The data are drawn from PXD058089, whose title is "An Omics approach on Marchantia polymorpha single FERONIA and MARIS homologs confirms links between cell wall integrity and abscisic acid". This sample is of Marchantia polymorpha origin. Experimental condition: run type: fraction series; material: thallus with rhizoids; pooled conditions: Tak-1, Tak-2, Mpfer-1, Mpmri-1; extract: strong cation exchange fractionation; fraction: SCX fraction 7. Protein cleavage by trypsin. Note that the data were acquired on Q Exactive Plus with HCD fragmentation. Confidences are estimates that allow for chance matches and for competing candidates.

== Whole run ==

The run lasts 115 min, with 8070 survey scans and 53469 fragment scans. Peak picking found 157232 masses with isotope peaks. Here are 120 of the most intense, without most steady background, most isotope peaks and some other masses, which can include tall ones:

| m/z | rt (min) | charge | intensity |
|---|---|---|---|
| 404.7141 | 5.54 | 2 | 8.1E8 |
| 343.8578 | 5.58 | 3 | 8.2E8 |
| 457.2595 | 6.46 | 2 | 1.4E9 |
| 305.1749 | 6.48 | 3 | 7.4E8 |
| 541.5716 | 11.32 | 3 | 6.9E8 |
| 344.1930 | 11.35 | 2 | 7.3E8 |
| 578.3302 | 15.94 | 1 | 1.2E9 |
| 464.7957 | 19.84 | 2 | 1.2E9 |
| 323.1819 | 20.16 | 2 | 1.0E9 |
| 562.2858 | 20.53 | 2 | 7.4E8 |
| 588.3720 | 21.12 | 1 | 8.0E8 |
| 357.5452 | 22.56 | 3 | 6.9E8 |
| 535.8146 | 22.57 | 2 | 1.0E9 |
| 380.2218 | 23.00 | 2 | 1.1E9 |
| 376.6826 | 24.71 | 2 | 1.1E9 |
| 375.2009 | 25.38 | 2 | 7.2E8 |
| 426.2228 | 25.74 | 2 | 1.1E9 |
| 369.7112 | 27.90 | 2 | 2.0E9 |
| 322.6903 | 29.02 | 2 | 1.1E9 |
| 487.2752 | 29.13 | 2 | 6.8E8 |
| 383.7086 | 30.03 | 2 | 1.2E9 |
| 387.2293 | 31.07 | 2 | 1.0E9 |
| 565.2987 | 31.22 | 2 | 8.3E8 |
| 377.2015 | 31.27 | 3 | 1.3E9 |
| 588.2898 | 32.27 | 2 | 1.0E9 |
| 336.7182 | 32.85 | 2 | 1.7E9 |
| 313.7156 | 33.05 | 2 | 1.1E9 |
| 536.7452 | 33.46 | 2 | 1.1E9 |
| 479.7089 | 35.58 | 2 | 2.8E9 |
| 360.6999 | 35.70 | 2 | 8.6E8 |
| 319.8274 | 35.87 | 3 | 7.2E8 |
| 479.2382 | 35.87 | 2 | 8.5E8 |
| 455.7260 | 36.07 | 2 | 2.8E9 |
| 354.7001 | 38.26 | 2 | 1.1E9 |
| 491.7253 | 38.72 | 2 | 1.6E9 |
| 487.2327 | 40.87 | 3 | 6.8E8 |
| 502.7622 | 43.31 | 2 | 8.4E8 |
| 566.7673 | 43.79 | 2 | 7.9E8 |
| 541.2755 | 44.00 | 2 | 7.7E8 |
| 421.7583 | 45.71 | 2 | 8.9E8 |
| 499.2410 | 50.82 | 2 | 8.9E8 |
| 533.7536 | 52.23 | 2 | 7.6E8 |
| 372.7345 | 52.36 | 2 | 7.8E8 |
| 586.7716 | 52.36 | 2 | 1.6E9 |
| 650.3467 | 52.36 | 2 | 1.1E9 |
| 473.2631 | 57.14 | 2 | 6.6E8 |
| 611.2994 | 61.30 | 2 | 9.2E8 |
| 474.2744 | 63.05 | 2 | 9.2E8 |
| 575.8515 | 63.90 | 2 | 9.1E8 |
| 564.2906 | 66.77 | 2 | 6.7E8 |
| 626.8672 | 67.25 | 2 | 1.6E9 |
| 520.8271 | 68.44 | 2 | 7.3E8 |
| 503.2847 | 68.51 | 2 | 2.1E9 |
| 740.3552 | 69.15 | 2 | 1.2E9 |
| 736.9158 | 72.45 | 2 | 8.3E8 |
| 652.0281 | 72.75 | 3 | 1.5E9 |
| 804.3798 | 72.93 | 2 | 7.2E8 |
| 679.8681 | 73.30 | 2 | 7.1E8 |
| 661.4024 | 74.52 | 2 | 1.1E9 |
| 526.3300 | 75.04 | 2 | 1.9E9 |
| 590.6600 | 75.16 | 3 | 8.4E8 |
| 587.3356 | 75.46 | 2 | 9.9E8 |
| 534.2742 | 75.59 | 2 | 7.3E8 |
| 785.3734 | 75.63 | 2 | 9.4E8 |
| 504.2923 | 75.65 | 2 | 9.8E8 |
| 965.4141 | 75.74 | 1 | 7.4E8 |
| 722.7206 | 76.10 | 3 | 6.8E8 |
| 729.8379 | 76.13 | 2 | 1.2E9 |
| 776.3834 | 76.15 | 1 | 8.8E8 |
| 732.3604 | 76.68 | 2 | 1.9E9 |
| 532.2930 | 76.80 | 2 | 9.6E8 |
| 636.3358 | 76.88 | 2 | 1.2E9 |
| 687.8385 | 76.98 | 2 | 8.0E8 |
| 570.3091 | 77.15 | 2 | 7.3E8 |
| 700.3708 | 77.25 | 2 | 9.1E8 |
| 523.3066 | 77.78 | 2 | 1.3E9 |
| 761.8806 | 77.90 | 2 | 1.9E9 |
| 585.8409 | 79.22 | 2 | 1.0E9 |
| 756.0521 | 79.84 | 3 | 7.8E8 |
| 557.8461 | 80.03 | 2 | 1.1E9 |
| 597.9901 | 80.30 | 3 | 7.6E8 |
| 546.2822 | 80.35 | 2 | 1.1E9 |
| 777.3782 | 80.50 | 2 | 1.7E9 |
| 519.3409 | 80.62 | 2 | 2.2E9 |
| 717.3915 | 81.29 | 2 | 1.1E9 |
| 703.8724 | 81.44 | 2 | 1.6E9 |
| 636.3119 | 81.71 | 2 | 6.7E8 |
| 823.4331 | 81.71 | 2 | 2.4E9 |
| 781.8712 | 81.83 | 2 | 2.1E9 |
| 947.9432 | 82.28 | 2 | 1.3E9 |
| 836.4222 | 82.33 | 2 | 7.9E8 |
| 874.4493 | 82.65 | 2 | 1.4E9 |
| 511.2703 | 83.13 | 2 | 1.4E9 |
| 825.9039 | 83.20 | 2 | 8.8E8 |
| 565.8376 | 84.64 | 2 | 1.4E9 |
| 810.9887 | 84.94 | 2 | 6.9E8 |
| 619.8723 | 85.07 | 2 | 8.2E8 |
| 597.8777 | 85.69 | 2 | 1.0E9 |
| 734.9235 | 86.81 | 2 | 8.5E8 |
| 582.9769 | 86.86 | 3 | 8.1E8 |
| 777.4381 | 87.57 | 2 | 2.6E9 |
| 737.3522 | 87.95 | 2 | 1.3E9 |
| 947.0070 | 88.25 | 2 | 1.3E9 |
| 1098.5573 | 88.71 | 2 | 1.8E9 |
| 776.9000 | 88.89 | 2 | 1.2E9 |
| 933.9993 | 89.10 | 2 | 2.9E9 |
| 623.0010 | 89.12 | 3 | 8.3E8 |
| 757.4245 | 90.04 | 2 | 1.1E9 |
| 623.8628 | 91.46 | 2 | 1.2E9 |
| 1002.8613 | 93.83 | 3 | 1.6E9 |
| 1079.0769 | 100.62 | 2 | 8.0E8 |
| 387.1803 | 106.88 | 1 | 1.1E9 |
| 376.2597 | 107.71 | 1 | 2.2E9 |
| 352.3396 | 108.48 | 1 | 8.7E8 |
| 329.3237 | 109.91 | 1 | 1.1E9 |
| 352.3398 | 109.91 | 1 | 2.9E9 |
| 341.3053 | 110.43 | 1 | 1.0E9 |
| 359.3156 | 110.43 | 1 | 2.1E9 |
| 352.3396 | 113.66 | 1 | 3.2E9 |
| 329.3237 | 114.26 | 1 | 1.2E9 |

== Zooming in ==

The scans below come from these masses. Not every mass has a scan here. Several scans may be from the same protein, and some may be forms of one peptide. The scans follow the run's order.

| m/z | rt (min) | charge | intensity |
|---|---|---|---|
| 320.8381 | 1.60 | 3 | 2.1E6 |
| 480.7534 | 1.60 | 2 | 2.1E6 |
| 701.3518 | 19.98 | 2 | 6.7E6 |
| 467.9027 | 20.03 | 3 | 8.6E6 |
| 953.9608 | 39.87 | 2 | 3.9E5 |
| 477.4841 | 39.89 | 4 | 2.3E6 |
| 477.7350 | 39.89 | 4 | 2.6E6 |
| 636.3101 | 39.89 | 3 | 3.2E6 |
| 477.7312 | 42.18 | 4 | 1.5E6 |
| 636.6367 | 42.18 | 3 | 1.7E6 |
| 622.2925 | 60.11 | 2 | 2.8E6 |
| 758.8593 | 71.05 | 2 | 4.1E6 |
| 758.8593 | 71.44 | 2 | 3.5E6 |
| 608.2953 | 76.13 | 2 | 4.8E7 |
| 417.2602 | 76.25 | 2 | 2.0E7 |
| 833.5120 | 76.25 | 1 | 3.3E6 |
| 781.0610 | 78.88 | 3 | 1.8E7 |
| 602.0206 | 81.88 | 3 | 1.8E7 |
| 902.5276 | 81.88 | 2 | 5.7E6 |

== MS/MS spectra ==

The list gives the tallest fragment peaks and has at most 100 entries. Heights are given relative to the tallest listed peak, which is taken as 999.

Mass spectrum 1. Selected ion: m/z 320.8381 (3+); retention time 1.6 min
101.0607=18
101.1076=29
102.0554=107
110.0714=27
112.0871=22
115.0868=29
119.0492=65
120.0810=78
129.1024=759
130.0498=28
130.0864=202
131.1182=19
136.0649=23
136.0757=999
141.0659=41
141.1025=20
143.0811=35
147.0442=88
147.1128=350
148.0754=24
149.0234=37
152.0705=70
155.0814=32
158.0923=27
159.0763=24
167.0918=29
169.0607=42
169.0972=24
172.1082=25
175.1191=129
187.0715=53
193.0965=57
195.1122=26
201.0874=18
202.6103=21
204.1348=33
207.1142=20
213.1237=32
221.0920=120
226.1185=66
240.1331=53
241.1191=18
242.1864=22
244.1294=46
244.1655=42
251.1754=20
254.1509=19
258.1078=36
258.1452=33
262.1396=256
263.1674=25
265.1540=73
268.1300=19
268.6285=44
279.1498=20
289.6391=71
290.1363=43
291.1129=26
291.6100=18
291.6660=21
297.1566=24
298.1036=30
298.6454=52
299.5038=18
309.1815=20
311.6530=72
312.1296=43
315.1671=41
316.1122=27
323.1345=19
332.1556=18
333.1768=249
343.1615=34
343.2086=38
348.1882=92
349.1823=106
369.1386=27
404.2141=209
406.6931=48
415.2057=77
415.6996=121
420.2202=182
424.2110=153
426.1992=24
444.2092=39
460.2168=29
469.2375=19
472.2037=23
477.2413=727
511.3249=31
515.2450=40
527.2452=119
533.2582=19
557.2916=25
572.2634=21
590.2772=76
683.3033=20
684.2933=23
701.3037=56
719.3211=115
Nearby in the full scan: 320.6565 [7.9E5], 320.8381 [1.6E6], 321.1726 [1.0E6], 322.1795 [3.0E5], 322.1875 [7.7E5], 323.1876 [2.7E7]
What each peak is: {"y1": 147.1128, "y2": 262.1396, "y3": 333.1768, "y3++": 167.0918, "y4": 404.2141, "y4++": 202.6103, "y5": 533.2582, "y6": 590.2772, "y7": 719.3211, "y8++": 424.2110, "b2": 242.1864, "b5": 557.2916, "b5++": 279.1498, "y1-H2O": 129.1024, "y1-NH3": 130.0864, "y2-H2O": 244.1294, "y3-H2O": 315.1671, "y5-H2O": 515.2450, "y6-H2O": 572.2634, "y7-H2O": 701.3037, "y8-H2O++": 415.2057, "y8-NH3++": 415.6996, "internal-GEA": 258.1078, "internal-EGE-H2O": 298.1036, "internal-EGE": 316.1122, "internal-KEGE": 444.2092, "imm K": 101.1076, "imm E": 102.0554}
First choice: LKEGEAADK (firm)

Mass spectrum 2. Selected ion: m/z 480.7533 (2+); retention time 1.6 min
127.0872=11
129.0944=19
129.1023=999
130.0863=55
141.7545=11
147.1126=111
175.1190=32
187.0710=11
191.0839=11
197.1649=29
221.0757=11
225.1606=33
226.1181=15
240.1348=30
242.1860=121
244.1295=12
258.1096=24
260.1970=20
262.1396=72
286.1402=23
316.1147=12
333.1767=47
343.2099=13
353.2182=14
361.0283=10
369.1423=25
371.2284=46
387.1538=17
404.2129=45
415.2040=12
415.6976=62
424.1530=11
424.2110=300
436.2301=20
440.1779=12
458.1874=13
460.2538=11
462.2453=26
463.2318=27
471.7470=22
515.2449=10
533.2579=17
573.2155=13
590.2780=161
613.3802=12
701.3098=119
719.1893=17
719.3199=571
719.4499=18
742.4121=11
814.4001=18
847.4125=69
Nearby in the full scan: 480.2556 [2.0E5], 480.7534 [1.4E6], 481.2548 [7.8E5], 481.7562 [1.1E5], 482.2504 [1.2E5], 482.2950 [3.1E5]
Same neutral mass as scan 1, at another charge and at about the same time. The peaks in common include that scan's y1, y2, y3, y4, y5, y6, y7 and y8++.
What each peak is: {"y1": 147.1126, "y2": 262.1396, "y3": 333.1767, "y4": 404.2129, "y5": 533.2579, "y6": 590.2780, "y7": 719.3199, "y8": 847.4125, "y8++": 424.2110, "b2": 242.1860, "b3": 371.2284, "b8": 814.4001, "y1-H2O": 129.1023, "y1-NH3": 130.0863, "y2-H2O": 244.1295, "y5-H2O": 515.2449, "y7-H2O": 701.3098, "y8-H2O++": 415.2040, "y8-NH3++": 415.6976, "b2-NH3": 225.1606, "b3-H2O": 353.2182, "parent-H2O++": 471.7470, "internal-EG": 187.0710, "internal-GEA": 258.1096, "internal-EGE": 316.1147, "internal-EGEA": 387.1538}
First choice: LKEGEAADK (firm)

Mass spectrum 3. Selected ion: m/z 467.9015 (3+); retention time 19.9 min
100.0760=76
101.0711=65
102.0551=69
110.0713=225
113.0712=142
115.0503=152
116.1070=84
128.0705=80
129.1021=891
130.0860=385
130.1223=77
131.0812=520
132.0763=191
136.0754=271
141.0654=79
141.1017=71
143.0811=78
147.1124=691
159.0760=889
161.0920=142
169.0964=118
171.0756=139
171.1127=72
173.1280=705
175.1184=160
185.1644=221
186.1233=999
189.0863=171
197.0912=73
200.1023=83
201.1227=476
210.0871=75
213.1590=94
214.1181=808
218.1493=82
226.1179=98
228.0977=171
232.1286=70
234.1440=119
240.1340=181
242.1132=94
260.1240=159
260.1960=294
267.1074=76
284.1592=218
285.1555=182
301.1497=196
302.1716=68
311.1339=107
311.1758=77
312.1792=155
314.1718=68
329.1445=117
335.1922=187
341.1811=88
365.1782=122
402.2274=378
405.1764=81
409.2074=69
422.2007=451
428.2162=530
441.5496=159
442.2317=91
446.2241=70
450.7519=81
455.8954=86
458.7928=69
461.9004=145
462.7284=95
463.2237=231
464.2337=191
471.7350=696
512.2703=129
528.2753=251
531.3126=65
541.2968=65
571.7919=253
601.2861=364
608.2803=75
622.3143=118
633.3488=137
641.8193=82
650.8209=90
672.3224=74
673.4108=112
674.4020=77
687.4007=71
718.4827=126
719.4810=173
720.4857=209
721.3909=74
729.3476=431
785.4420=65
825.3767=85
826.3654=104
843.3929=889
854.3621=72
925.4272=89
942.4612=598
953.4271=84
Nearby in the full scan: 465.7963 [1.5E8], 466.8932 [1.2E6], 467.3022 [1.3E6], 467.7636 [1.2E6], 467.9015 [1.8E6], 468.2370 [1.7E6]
What each peak is: {"y1": 147.1124, "y2": 234.1440, "y3": 335.1922, "y4": 464.2337, "y5": 601.2861, "y5++": 301.1497, "y6": 672.3224, "y7": 729.3476, "y7++": 365.1782, "y8": 843.3929, "y8++": 422.2007, "y9": 942.4612, "y9++": 471.7350, "y10++": 528.2753, "y11++": 571.7919, "y12++": 622.3143, "y13++": 650.8209, "b2": 159.0760, "b3": 260.1240, "y1-H2O": 129.1021, "y1-NH3": 130.0860, "y4-H2O": 446.2241, "y8-H2O": 825.3767, "y8-NH3": 826.3654, "y9-NH3": 925.4272, "y9-H2O++": 462.7284, "y9-NH3++": 463.2237, "y13-H2O++": 641.8193, "b2-H2O": 141.0654, "b3-H2O": 242.1132, "b4-H2O": 329.1445, "b5-H2O": 442.2317, "b6-H2O": 541.2968, "a2": 131.0812, "a3": 232.1286, "parent-H2O+++": 461.9004, "internal-TS-CO": 161.0920, "internal-TS-H2O": 171.0756, "internal-SI-CO": 173.1280, "internal-IV-CO": 185.1644, "internal-VN-CO": 186.1233, "internal-TS": 189.0863, "internal-SI": 201.1227, "internal-IV": 213.1590, "internal-VN": 214.1181, "internal-HE": 267.1074, "internal-TSI-H2O": 284.1592, "internal-TSI": 302.1716, "imm E": 102.0551, "imm H": 110.0713}
First choice: TGTSIVNGAHETSK (good)

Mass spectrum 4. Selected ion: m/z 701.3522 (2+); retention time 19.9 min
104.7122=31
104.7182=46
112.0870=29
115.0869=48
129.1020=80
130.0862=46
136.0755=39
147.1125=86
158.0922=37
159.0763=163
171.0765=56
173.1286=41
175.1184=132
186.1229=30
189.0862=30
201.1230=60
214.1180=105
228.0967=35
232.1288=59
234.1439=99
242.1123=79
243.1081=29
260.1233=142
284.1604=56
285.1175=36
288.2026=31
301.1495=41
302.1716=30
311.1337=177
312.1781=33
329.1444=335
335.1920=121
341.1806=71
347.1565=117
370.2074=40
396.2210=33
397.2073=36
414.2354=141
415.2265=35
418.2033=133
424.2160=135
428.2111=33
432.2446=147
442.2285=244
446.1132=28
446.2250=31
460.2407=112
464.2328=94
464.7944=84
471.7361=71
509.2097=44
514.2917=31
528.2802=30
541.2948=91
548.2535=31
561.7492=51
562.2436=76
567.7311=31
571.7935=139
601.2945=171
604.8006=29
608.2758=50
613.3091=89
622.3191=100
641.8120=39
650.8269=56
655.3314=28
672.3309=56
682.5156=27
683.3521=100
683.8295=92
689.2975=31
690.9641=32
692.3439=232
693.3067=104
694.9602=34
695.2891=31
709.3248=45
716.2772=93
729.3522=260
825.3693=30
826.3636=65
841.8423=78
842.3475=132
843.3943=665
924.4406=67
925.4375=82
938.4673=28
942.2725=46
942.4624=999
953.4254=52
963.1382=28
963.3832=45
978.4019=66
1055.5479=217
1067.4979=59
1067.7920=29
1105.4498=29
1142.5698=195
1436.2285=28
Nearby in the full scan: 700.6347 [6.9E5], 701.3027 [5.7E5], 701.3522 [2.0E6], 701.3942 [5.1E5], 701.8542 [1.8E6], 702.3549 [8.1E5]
The same neutral mass as scan 3, at another charge and at about the same time. Shared peaks include scan 3's y7, y8, y9, y9++, y10++, y11++, y12++ and y13++.
What each peak is: {"y1": 147.1125, "y2": 234.1439, "y3": 335.1920, "y4": 464.2328, "y5": 601.2945, "y6": 672.3309, "y7": 729.3522, "y8": 843.3943, "y9": 942.4624, "y9++": 471.7361, "y10": 1055.5479, "y10++": 528.2802, "y11": 1142.5698, "y11++": 571.7935, "y12++": 622.3191, "y13++": 650.8269, "b2": 159.0763, "b3": 260.1233, "b4": 347.1565, "b5": 460.2407, "b10": 938.4673, "y1-H2O": 129.1020, "y1-NH3": 130.0862, "y4-H2O": 446.2250, "y8-NH3": 826.3636, "y9-NH3": 925.4375, "y12-H2O++": 613.3091, "b3-H2O": 242.1123, "b4-H2O": 329.1444, "b5-H2O": 442.2285, "b6-H2O": 541.2948, "a3": 232.1288, "a5": 432.2446, "parent-H2O++": 692.3439, "internal-TS-H2O": 171.0765, "internal-SI-CO": 173.1286, "internal-VN-CO": 186.1229, "internal-TS": 189.0862, "internal-SI": 201.1230, "internal-VN": 214.1180, "internal-NGA": 243.1081, "internal-TSI-H2O": 284.1604, "internal-TSI": 302.1716, "internal-SIVN": 414.2354}
First choice: TGTSIVNGAHETSK (firm)

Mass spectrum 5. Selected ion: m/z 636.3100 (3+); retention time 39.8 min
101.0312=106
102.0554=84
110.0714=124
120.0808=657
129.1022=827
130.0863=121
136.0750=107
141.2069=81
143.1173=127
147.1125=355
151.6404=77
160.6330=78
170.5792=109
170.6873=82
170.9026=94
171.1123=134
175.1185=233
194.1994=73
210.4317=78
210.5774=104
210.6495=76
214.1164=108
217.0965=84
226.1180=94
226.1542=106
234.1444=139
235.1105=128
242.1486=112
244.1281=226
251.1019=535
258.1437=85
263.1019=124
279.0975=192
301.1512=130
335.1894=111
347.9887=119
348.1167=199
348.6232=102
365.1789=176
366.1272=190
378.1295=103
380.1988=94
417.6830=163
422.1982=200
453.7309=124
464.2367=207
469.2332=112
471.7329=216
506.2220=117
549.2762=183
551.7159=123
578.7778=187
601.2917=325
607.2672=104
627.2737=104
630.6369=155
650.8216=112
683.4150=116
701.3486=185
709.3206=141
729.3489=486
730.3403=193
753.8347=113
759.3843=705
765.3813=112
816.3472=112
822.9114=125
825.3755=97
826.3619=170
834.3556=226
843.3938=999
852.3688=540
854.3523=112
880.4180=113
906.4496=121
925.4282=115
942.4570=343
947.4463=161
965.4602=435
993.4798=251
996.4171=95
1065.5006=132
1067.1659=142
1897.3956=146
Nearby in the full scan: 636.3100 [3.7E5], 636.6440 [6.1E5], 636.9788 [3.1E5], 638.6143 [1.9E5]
Against scan 4, the neutral mass is about 505.22 Da heavier. Recurring here: scan 4's y3, y4, y5, y7, y8, y9, y9++ and y13++. Shifted by that mass: scan 4's b4 to 852.3688 (b8 here), b5 to 965.4602 (b9 here).
What each peak is: {"y1": 147.1125, "y2": 234.1444, "y3": 335.1894, "y4": 464.2367, "y5": 601.2917, "y5++": 301.1512, "y7": 729.3489, "y7++": 365.1789, "y8": 843.3938, "y8++": 422.1982, "y9": 942.4570, "y9++": 471.7329, "y13++": 650.8216, "y14++": 701.3486, "y16++": 822.9114, "y17++": 880.4180, "b2": 263.1019, "b3": 378.1295, "b4": 506.2220, "b5": 607.2672, "b8": 852.3688, "b9": 965.4602, "y1-H2O": 129.1022, "y1-NH3": 130.0863, "y8-H2O": 825.3755, "y8-NH3": 826.3619, "y9-NH3": 925.4282, "b8-H2O": 834.3556, "b8-H2O++": 417.6830, "b9-H2O": 947.4463, "a2": 235.1105, "parent-NH3+++": 630.6369, "internal-VN": 214.1164, "internal-DK": 244.1281, "imm E": 102.0554, "imm H": 110.0714, "imm F": 120.0808}
First choice: FDDKTGTSIVNGAHETSK (firm)

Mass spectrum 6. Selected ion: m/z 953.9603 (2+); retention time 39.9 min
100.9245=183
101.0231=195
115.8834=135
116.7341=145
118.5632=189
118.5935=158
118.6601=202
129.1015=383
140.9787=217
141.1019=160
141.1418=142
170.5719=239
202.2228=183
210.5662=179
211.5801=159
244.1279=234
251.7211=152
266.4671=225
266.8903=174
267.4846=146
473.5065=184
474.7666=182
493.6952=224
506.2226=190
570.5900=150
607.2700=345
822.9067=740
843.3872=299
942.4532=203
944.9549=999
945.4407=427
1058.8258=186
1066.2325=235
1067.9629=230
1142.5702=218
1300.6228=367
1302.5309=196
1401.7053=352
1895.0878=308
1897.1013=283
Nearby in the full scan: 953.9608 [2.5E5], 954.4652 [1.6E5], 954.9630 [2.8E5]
The same neutral mass as scan 5, at another charge and at about the same time. Recurring here: scan 5's b4, b5, y8, y9 and y16++.
What each peak is: {"y8": 843.3872, "y9": 942.4532, "y11": 1142.5702, "y13": 1300.6228, "y14": 1401.7053, "y16++": 822.9067, "b4": 506.2226, "b5": 607.2700, "y1-H2O": 129.1015, "parent-H2O++": 944.9549, "parent-NH3++": 945.4407}
First choice: FDDKTGTSIVNGAHETSK (good)

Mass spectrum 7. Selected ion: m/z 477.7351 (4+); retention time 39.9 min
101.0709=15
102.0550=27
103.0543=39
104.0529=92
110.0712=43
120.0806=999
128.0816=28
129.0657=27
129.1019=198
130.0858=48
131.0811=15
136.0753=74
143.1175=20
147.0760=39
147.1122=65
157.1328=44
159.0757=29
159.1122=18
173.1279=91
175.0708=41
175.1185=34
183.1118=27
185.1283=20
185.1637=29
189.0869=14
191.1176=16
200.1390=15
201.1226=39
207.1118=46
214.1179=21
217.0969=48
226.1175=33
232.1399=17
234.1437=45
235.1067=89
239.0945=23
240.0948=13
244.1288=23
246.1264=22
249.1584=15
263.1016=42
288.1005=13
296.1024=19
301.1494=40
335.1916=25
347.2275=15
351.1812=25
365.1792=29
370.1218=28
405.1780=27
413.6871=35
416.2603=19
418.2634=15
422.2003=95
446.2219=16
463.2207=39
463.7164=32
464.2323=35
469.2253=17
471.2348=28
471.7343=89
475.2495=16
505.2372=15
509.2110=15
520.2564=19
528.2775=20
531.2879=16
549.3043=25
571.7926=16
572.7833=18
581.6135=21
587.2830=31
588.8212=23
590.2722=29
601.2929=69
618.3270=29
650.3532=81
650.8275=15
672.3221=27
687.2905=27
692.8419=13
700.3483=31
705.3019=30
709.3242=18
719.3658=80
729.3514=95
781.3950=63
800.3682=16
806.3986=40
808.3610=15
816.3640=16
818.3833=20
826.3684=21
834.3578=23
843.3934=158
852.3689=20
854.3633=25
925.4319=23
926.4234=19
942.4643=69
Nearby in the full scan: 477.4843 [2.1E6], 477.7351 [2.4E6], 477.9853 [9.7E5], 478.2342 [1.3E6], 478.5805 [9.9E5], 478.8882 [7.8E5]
What each peak is: {"y1": 147.1122, "y2": 234.1437, "y3": 335.1916, "y4": 464.2323, "y5": 601.2929, "y5++": 301.1494, "y7": 729.3514, "y7++": 365.1792, "y8": 843.3934, "y8++": 422.2003, "y9": 942.4643, "y9++": 471.7343, "y10++": 528.2775, "y11++": 571.7926, "y13++": 650.8275, "y17+++": 587.2830, "b2": 263.1016, "b8": 852.3689, "y1-H2O": 129.1019, "y1-NH3": 130.0858, "y4-H2O": 446.2219, "y8-NH3": 826.3684, "y8-NH3++": 413.6871, "y9-NH3": 925.4319, "y9-NH3++": 463.2207, "y14-NH3++": 692.8419, "b8-H2O": 834.3578, "a2": 235.1067, "internal-GA-CO": 101.0709, "internal-GA": 129.0657, "internal-TG-CO": 131.0811, "internal-TG": 159.0757, "internal-SI-CO": 173.1279, "internal-SI-H2O": 183.1118, "internal-TS": 189.0869, "internal-SI": 201.1226, "internal-VN": 214.1179, "internal-DK": 244.1288, "imm E": 102.0550, "imm H": 110.0712, "imm F": 120.0806}
First choice: FDDKTGTSIVNGAHETSK picked at isotope +1 (firm)

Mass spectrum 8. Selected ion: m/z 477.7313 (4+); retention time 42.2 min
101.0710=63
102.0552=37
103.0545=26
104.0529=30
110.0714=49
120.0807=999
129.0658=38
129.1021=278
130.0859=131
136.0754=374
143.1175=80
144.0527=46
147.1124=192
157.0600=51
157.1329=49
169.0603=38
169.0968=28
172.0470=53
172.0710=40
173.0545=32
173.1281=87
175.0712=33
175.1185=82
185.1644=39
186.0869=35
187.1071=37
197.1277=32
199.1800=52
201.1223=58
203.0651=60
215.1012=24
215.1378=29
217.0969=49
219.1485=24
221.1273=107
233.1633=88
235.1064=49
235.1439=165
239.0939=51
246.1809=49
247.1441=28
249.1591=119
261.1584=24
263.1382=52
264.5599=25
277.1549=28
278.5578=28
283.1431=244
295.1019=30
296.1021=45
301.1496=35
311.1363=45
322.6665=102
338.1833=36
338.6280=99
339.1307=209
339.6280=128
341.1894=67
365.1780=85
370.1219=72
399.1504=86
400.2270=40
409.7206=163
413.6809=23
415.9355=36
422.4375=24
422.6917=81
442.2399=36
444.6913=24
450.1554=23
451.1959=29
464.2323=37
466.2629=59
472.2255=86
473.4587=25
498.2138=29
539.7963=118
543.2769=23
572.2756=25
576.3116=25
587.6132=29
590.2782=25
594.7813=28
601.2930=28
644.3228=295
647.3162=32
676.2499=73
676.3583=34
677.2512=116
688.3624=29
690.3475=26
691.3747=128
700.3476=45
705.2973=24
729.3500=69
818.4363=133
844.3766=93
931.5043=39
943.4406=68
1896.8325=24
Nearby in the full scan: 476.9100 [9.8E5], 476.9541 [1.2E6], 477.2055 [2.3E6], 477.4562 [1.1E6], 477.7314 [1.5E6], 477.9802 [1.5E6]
Relative to scan 5, this peptide measures about 0.99 Da heavier. The peaks in common include that scan's y1, y4, y5, y5++, y7 and y7++. Moved by the same mass, divided by the ion's charge: that scan's y8 to 844.3766, y8++ to 422.6917, y9 to 943.4406, y9++ to 472.2255.
What each peak is: {"y1": 147.1124, "y4": 464.2323, "y5": 601.2930, "y5++": 301.1496, "y7": 729.3500, "y7++": 365.1780, "y8": 844.3766, "y8++": 422.6917, "y9": 943.4406, "y9++": 472.2255, "y17+++": 587.6132, "b11++": 590.2782, "y1-H2O": 129.1021, "y1-NH3": 130.0859, "a2": 235.1064, "imm E": 102.0552, "imm H": 110.0714, "imm F": 120.0807}
First choice: FDDKTGTSIVN(deam)GAHETSK (good)

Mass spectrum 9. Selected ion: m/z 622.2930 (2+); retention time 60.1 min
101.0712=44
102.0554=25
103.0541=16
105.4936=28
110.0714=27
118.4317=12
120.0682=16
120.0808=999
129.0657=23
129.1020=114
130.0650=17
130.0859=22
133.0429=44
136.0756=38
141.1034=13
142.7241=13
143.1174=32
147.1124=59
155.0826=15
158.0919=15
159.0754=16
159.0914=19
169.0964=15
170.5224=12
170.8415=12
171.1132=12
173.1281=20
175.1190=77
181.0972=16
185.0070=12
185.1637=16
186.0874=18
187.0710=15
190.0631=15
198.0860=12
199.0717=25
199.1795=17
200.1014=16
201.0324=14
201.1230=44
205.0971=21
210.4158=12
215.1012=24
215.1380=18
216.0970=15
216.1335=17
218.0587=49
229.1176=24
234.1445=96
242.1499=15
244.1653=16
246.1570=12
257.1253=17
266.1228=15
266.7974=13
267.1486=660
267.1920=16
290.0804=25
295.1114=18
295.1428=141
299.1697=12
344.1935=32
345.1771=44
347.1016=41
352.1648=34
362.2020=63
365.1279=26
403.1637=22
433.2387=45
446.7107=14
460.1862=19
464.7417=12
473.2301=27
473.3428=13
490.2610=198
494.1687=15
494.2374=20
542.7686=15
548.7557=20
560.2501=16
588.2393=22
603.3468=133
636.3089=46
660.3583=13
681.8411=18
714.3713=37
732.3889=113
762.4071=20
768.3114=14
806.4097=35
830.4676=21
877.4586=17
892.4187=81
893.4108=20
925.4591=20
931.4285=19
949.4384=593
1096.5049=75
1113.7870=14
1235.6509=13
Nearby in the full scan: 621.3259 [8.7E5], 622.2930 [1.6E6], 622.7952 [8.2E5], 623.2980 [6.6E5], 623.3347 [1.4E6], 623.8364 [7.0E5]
What each peak is: {"y1": 147.1124, "y2": 234.1445, "y3": 362.2020, "y4": 433.2387, "y5": 490.2610, "y6": 603.3468, "y7": 732.3889, "y8": 892.4187, "y8++": 446.7107, "y9": 949.4384, "y10": 1096.5049, "y10++": 548.7557, "b2": 295.1428, "b3": 352.1648, "y1-H2O": 129.1020, "y1-NH3": 130.0859, "y2-H2O": 216.1335, "y3-H2O": 344.1935, "y3-NH3": 345.1771, "y5-NH3": 473.2301, "y7-H2O": 714.3713, "y9-H2O": 931.4285, "a2": 267.1486, "internal-GA": 129.0657, "internal-LG-CO": 143.1174, "internal-LG": 171.1132, "internal-GC(cam)-CO": 190.0631, "internal-QS-H2O": 198.0860, "internal-AQ": 200.1014, "internal-FG": 205.0971, "internal-QS": 216.0970, "internal-GC(cam)": 218.0587, "internal-LGA": 242.1499, "internal-GAQ": 257.1253, "internal-C(cam)E": 290.0804, "internal-GC(cam)E": 347.1016, "internal-FGC(cam)": 365.1279, "internal-C(cam)EL": 403.1637, "internal-GC(cam)EL": 460.1862, "internal-FGC(cam)E": 494.1687, "imm Q": 101.0712, "imm E": 102.0554, "imm F": 120.0808, "imm C(cam)": 133.0429}
First choice: FFGC(cam)ELGAQSK (firm)

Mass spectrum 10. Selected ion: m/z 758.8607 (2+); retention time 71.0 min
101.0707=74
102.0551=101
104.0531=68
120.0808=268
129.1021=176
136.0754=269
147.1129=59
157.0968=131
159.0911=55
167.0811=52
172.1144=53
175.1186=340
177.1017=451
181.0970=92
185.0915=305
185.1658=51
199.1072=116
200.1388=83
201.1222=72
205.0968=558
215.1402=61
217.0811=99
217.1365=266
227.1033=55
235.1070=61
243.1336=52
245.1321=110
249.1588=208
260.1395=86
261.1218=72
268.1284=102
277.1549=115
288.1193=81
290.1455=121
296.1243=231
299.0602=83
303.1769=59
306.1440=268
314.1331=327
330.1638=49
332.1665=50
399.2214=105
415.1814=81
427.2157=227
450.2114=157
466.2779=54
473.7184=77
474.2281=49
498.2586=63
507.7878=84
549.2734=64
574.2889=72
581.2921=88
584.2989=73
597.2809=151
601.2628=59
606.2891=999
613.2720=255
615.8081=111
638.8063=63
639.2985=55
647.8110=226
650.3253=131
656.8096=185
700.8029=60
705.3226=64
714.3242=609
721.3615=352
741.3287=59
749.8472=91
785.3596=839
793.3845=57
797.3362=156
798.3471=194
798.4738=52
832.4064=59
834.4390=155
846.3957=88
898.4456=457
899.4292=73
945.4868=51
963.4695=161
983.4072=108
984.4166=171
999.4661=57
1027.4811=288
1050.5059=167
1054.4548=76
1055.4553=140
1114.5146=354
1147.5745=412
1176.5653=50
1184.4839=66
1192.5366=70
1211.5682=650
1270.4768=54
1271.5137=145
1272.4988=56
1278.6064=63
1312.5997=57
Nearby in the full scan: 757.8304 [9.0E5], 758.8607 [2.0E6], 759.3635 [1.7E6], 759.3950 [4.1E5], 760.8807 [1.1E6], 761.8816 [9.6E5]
What each peak is: {"y1": 175.1186, "y2": 303.1769, "y3": 450.2114, "y4": 613.2720, "y5": 714.3242, "y6": 785.3596, "y7": 898.4456, "y8": 1027.4811, "y9": 1114.5146, "y10": 1211.5682, "y10++": 606.2891, "y11++": 656.8096, "b2": 205.0968, "b3": 306.1440, "y4-CH4SO": 549.2734, "y5-CH4SO": 650.3253, "y6-CH4SO": 721.3615, "y7-CH4SO": 834.4390, "y10-CH4SO": 1147.5745, "y10-CH4SO++": 574.2889, "y10-H2O++": 597.2809, "y11-H2O++": 647.8110, "b6-H2O": 601.2628, "a2": 177.1017, "parent-H2O++": 749.8472, "internal-PS-CO": 157.0968, "internal-PS-H2O": 167.0811, "internal-TP-H2O": 181.0970, "internal-PS": 185.0915, "internal-TP": 199.1072, "internal-EL-CO": 215.1402, "internal-SE": 217.0811, "internal-EL": 243.1336, "internal-PSE-H2O": 296.1243, "internal-PSE": 314.1331, "internal-SEL": 330.1638, "internal-TPSE": 415.1814, "internal-PSEL": 427.2157, "imm Q": 101.0707, "imm E": 102.0551, "imm M": 104.0531, "imm F": 120.0808, "imm Y": 136.0754}
First choice: GFTPSELATYM(ox)QR (firm)

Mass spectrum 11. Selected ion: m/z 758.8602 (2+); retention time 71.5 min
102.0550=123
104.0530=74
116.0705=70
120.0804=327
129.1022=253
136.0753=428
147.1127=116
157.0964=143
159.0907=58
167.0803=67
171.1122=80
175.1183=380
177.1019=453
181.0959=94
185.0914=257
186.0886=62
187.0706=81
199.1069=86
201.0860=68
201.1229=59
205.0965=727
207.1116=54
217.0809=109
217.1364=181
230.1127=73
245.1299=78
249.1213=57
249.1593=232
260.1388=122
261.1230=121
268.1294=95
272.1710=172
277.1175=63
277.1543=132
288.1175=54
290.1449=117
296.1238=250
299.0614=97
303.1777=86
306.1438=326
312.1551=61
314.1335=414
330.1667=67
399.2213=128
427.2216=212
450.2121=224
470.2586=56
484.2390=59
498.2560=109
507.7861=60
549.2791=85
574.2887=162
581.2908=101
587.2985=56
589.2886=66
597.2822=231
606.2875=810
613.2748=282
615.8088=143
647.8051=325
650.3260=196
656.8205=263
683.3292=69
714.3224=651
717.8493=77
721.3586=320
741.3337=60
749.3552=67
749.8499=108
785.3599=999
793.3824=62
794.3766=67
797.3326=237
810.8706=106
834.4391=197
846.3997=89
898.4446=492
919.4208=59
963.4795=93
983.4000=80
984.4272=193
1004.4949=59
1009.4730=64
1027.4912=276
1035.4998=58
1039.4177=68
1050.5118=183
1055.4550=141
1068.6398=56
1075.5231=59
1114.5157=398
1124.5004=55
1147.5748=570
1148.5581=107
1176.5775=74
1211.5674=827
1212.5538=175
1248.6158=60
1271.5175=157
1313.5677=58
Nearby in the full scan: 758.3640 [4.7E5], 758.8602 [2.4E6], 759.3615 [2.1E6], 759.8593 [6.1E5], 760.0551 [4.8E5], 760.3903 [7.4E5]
Same precursor as scan 10. Recurring here: scan 10's y4, y5, y6, y7, y8, y9, y10 and y10++.
What each peak is: {"y1": 175.1183, "y2": 303.1777, "y3": 450.2121, "y4": 613.2748, "y5": 714.3224, "y6": 785.3599, "y7": 898.4446, "y8": 1027.4912, "y9": 1114.5157, "y10": 1211.5674, "y10++": 606.2875, "b2": 205.0965, "b3": 306.1438, "y4-CH4SO": 549.2791, "y5-CH4SO": 650.3260, "y6-CH4SO": 721.3586, "y7-CH4SO": 834.4391, "y8-H2O": 1009.4730, "y9-CH4SO": 1050.5118, "y10-CH4SO": 1147.5748, "y10-CH4SO++": 574.2887, "y10-H2O++": 597.2822, "y11-CH4SO": 1248.6158, "y11-H2O++": 647.8051, "a2": 177.1019, "parent-H2O++": 749.8499, "internal-PS-CO": 157.0964, "internal-PS-H2O": 167.0803, "internal-TP-CO": 171.1122, "internal-TP-H2O": 181.0959, "internal-PS": 185.0914, "internal-TP": 199.1069, "internal-SE": 217.0809, "internal-FT": 249.1213, "internal-PSE-H2O": 296.1238, "internal-SEL-H2O": 312.1551, "internal-PSE": 314.1335, "internal-SEL": 330.1667, "internal-PSELA": 498.2560, "imm E": 102.0550, "imm M": 104.0530, "imm F": 120.0804, "imm Y": 136.0753}
First choice: GFTPSELATYM(ox)QR (firm)

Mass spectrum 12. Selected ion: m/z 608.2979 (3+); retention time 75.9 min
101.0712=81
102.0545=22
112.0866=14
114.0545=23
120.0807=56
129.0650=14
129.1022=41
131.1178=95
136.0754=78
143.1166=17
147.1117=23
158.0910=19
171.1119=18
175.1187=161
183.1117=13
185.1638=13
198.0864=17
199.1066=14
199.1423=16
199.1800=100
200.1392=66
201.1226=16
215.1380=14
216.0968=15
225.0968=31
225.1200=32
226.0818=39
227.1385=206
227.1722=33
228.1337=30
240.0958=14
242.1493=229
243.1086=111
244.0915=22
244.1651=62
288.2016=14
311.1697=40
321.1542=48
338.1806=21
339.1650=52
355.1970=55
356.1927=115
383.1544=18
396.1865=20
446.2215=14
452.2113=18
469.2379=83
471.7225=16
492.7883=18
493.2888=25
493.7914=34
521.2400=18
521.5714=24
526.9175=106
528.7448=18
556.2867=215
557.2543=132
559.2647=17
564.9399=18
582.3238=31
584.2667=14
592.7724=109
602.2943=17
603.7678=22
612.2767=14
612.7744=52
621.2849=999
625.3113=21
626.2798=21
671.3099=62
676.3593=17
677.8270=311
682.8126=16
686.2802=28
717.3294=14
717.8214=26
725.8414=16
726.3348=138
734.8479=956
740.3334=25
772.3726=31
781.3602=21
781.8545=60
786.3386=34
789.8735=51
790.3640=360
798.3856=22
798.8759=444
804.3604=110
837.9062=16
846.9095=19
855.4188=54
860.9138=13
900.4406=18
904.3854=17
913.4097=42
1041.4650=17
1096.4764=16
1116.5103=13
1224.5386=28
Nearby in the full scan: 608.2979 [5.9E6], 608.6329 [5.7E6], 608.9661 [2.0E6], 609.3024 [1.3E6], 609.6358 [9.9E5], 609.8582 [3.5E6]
What each peak is: {"y1": 175.1187, "y2": 338.1806, "y4": 556.2867, "y5": 671.3099, "y6": 786.3386, "y7++": 471.7225, "y8++": 528.7448, "y9++": 557.2543, "y10++": 592.7724, "y11++": 621.2849, "y12++": 677.8270, "y13++": 734.8479, "y14++": 798.8759, "y15++": 855.4188, "b1": 114.0545, "b2": 227.1385, "b3": 355.1970, "b4": 469.2379, "b5": 582.3238, "y1-NH3": 158.0910, "y2-NH3": 321.1542, "y9-NH3": 1096.4764, "y10-NH3++": 584.2667, "y11-NH3": 1224.5386, "y11-H2O++": 612.2767, "y11-NH3++": 612.7744, "y13-H2O++": 725.8414, "y13-NH3++": 726.3348, "y14-H2O++": 789.8735, "y14-NH3++": 790.3640, "y15-NH3++": 846.9095, "b4-NH3": 452.2113, "a2": 199.1423, "parent-H2O+++": 602.2943, "internal-GA": 129.0650, "internal-IG-CO": 143.1166, "internal-IG": 171.1119, "internal-NI-CO": 200.1392, "internal-NI": 228.1337, "internal-LQ": 242.1493, "internal-QN": 243.1086, "internal-LQN": 356.1927, "imm Q": 101.0712, "imm R-NH3": 112.0866, "imm F": 120.0807, "imm Y": 136.0754}
First choice: (ac)-ALQNIGAGNRDDAFYR (firm)
Further peaks fit a co-eluting peptide: VSEQFTAMFR/2 at m/z 608.30, with y5 625.3113, y7 900.4406, b9 1041.4650, y9 1116.5103

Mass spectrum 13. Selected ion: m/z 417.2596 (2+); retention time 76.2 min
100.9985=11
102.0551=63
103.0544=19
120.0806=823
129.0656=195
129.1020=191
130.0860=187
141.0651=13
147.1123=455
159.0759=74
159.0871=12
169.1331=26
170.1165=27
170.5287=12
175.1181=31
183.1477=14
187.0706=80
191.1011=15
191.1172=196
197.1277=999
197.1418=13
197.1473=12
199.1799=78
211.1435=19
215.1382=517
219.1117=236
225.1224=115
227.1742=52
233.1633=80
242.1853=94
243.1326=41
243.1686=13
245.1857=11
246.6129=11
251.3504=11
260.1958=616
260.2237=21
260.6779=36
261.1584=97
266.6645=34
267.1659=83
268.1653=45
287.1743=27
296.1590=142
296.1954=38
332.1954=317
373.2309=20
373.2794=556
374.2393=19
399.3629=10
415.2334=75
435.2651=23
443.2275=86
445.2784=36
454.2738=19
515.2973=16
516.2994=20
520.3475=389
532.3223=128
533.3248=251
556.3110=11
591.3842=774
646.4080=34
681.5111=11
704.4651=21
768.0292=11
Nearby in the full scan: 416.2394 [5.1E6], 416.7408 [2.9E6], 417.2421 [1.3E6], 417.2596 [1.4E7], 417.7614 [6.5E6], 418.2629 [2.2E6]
What each peak is: {"y1": 147.1123, "y2": 260.1958, "y3": 373.2794, "y4": 520.3475, "y4++": 260.6779, "y5": 591.3842, "y5++": 296.1954, "y6": 704.4651, "b2": 243.1326, "y1-H2O": 129.1020, "y1-NH3": 130.0860, "y2-H2O": 242.1853, "y2-NH3": 243.1686, "b2-H2O": 225.1224, "b3-H2O": 296.1590, "b4-H2O": 443.2275, "b5-H2O": 556.3110, "a1": 102.0551, "a2": 215.1382, "internal-AF-CO": 191.1172, "internal-IL-CO": 199.1799, "internal-AF": 219.1117, "internal-IL": 227.1742, "internal-FI-CO": 233.1633, "internal-FI": 261.1584, "internal-IAF": 332.1954, "internal-FIL": 374.2393, "internal-IAFI": 445.2784, "imm F": 120.0806}
First choice: EIAFILK (firm)

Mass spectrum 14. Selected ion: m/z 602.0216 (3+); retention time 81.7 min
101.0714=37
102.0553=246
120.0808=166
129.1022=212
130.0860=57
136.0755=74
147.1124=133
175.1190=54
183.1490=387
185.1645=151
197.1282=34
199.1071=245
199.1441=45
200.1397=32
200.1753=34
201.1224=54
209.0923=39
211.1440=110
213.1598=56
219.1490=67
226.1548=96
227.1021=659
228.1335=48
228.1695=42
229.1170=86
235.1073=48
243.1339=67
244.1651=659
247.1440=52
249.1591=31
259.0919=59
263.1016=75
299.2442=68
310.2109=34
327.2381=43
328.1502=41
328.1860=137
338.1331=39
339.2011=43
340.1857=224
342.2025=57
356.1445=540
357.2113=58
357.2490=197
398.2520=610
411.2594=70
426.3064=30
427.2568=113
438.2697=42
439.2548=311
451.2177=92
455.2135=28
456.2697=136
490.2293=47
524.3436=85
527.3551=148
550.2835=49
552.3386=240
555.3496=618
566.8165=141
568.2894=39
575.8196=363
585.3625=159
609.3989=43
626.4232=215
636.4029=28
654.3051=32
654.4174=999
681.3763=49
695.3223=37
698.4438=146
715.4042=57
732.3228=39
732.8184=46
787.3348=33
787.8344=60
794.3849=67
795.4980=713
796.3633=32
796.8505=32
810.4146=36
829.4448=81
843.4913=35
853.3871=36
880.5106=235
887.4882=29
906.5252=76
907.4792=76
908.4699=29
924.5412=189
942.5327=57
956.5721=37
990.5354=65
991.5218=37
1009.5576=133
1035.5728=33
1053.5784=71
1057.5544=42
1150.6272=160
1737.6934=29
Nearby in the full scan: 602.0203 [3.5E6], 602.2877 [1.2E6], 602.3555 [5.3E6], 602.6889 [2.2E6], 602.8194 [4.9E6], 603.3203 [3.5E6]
What each peak is: {"y1": 147.1124, "y2": 244.1651, "y3": 357.2490, "y5": 585.3625, "y6": 698.4438, "y7": 795.4980, "y7++": 398.2520, "y8": 924.5412, "y9": 1053.5784, "y10": 1150.6272, "y10++": 575.8196, "b2": 228.1695, "b3": 357.2113, "b5": 555.3496, "b6": 654.4174, "b8": 880.5106, "b9": 1009.5576, "y1-H2O": 129.1022, "y1-NH3": 130.0860, "y2-H2O": 226.1548, "y8-H2O": 906.5252, "y9-H2O": 1035.5728, "y10-H2O++": 566.8165, "b2-NH3": 211.1440, "b3-H2O": 339.2011, "b3-NH3": 340.1857, "b4-H2O": 438.2697, "b4-NH3": 439.2548, "b6-H2O": 636.4029, "b13-H2O++": 715.4042, "a2": 200.1753, "a5": 527.3551, "a6": 626.4232, "internal-VL-CO": 185.1645, "internal-VP": 197.1282, "internal-PE-CO": 199.1071, "internal-VV": 199.1441, "internal-VE-CO": 201.1224, "internal-PE-H2O": 209.0923, "internal-VL": 213.1598, "internal-PE": 227.1021, "internal-VE": 229.1170, "internal-LE": 243.1339, "internal-EE": 259.0919, "internal-VLP": 310.2109, "internal-VEV": 328.1860, "internal-PEE-H2O": 338.1331, "internal-LEV": 342.2025, "internal-PEE": 356.1445, "internal-VEVV": 427.2568, "internal-VPEE": 455.2135, "internal-PLEVL": 552.3386, "internal-PEEPLE": 695.3223, "imm E": 102.0553}
First choice: KVEVVVPEEPLEVLPK (firm)

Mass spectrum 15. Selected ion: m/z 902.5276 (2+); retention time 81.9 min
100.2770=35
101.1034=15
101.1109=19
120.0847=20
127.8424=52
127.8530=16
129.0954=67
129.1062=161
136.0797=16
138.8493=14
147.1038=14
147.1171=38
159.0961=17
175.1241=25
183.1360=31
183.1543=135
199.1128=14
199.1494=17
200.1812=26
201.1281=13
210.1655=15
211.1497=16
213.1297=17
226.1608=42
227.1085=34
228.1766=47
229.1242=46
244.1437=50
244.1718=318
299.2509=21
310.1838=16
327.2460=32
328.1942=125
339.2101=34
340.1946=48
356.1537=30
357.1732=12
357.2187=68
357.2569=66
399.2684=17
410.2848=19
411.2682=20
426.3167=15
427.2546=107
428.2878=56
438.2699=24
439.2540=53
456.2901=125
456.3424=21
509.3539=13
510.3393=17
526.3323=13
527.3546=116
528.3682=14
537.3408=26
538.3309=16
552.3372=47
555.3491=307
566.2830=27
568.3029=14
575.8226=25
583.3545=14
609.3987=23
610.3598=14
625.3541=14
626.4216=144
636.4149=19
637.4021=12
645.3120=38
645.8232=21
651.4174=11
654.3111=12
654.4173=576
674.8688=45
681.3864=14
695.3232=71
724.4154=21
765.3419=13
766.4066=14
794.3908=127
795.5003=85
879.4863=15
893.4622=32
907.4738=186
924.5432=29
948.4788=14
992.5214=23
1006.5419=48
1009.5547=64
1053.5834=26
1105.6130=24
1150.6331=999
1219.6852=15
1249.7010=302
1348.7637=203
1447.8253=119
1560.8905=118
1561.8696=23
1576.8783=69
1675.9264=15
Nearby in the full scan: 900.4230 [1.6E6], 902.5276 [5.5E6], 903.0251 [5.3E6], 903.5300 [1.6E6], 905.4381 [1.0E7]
The same neutral mass as scan 14, in a different charge state and at about the same time. The peaks in common include that scan's b5, b6, b9, y7, y8, y9, y10 and y10++.
What each peak is: {"y7": 795.5003, "y8": 924.5432, "y9": 1053.5834, "y10": 1150.6331, "y10++": 575.8226, "y11": 1249.7010, "y11++": 625.3541, "y12": 1348.7637, "y14": 1576.8783, "y15": 1675.9264, "b3": 357.2187, "b4": 456.2901, "b5": 555.3491, "b6": 654.4173, "b9": 1009.5547, "b11": 1219.6852, "b11++": 610.3598, "b12++": 674.8688, "b13": 1447.8253, "b13++": 724.4154, "b14": 1560.8905, "b4-H2O": 438.2699, "b4-NH3": 439.2540, "b5-H2O": 537.3408, "b5-NH3": 538.3309, "b6-H2O": 636.4149, "b6-NH3": 637.4021, "b9-NH3": 992.5214, "a4": 428.2878, "a5": 527.3546, "a6": 626.4216, "internal-VEVV": 427.2546, "internal-PLEVL": 552.3372, "internal-PEEPL": 566.2830, "internal-PEEPLE": 695.3232}
First choice: KVEVVVPEEPLEVLPK (firm)

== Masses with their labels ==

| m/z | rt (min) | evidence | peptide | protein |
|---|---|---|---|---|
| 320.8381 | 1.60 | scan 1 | LKEGEAADK | W2 domain-containing protein (A0A2R6X2S3) |
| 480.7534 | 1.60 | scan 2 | LKEGEAADK | W2 domain-containing protein (A0A2R6X2S3) |
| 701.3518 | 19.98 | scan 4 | TGTSIVNGAHETSK | W2 domain-containing protein (A0A2R6X2S3) |
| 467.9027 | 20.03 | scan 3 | TGTSIVNGAHETSK | W2 domain-containing protein (A0A2R6X2S3) |
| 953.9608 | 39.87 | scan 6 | FDDKTGTSIVNGAHETSK | W2 domain-containing protein (A0A2R6X2S3) |
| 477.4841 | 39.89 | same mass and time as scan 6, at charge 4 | FDDKTGTSIVNGAHETSK | W2 domain-containing protein (A0A2R6X2S3) |
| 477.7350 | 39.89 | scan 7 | FDDKTGTSIVNGAHETSK picked at isotope +1 | W2 domain-containing protein (A0A2R6X2S3) |
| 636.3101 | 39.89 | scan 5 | FDDKTGTSIVNGAHETSK | W2 domain-containing protein (A0A2R6X2S3) |
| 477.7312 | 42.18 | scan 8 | FDDKTGTSIVN(deam)GAHETSK | W2 domain-containing protein (A0A2R6X2S3) |
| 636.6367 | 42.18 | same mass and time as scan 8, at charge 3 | FDDKTGTSIVN(deam)GAHETSK | W2 domain-containing protein (A0A2R6X2S3) |
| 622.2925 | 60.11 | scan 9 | FFGC(cam)ELGAQSK | W2 domain-containing protein (A0A2R6X2S3) |
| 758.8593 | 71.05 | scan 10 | GFTPSELATYM(ox)QR | W2 domain-containing protein (A0A2R6X2S3) |
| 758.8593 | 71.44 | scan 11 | GFTPSELATYM(ox)QR | W2 domain-containing protein (A0A2R6X2S3) |
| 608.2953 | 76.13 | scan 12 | (ac)-ALQNIGAGNRDDAFYR | W2 domain-containing protein (A0A2R6X2S3) |
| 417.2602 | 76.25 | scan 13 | EIAFILK | W2 domain-containing protein (A0A2R6X2S3) |
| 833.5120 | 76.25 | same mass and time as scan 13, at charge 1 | EIAFILK | W2 domain-containing protein (A0A2R6X2S3) |
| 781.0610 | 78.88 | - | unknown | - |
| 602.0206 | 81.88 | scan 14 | KVEVVVPEEPLEVLPK | W2 domain-containing protein (A0A2R6X2S3) |
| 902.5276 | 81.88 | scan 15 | KVEVVVPEEPLEVLPK | W2 domain-containing protein (A0A2R6X2S3) |

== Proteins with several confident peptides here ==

- Scans 1, 2, 3, 4, 5, 6, 7, 8, 9, 10, 11, 12, 13, 14 and 15: 8 peptides of W2 domain-containing protein (MARPO_0040s0085, A0A2R6X2S3). These scans cover residues 2-17, 58-86, 166-174, 276-291, 312-324 and 390-396 of its 450 residues.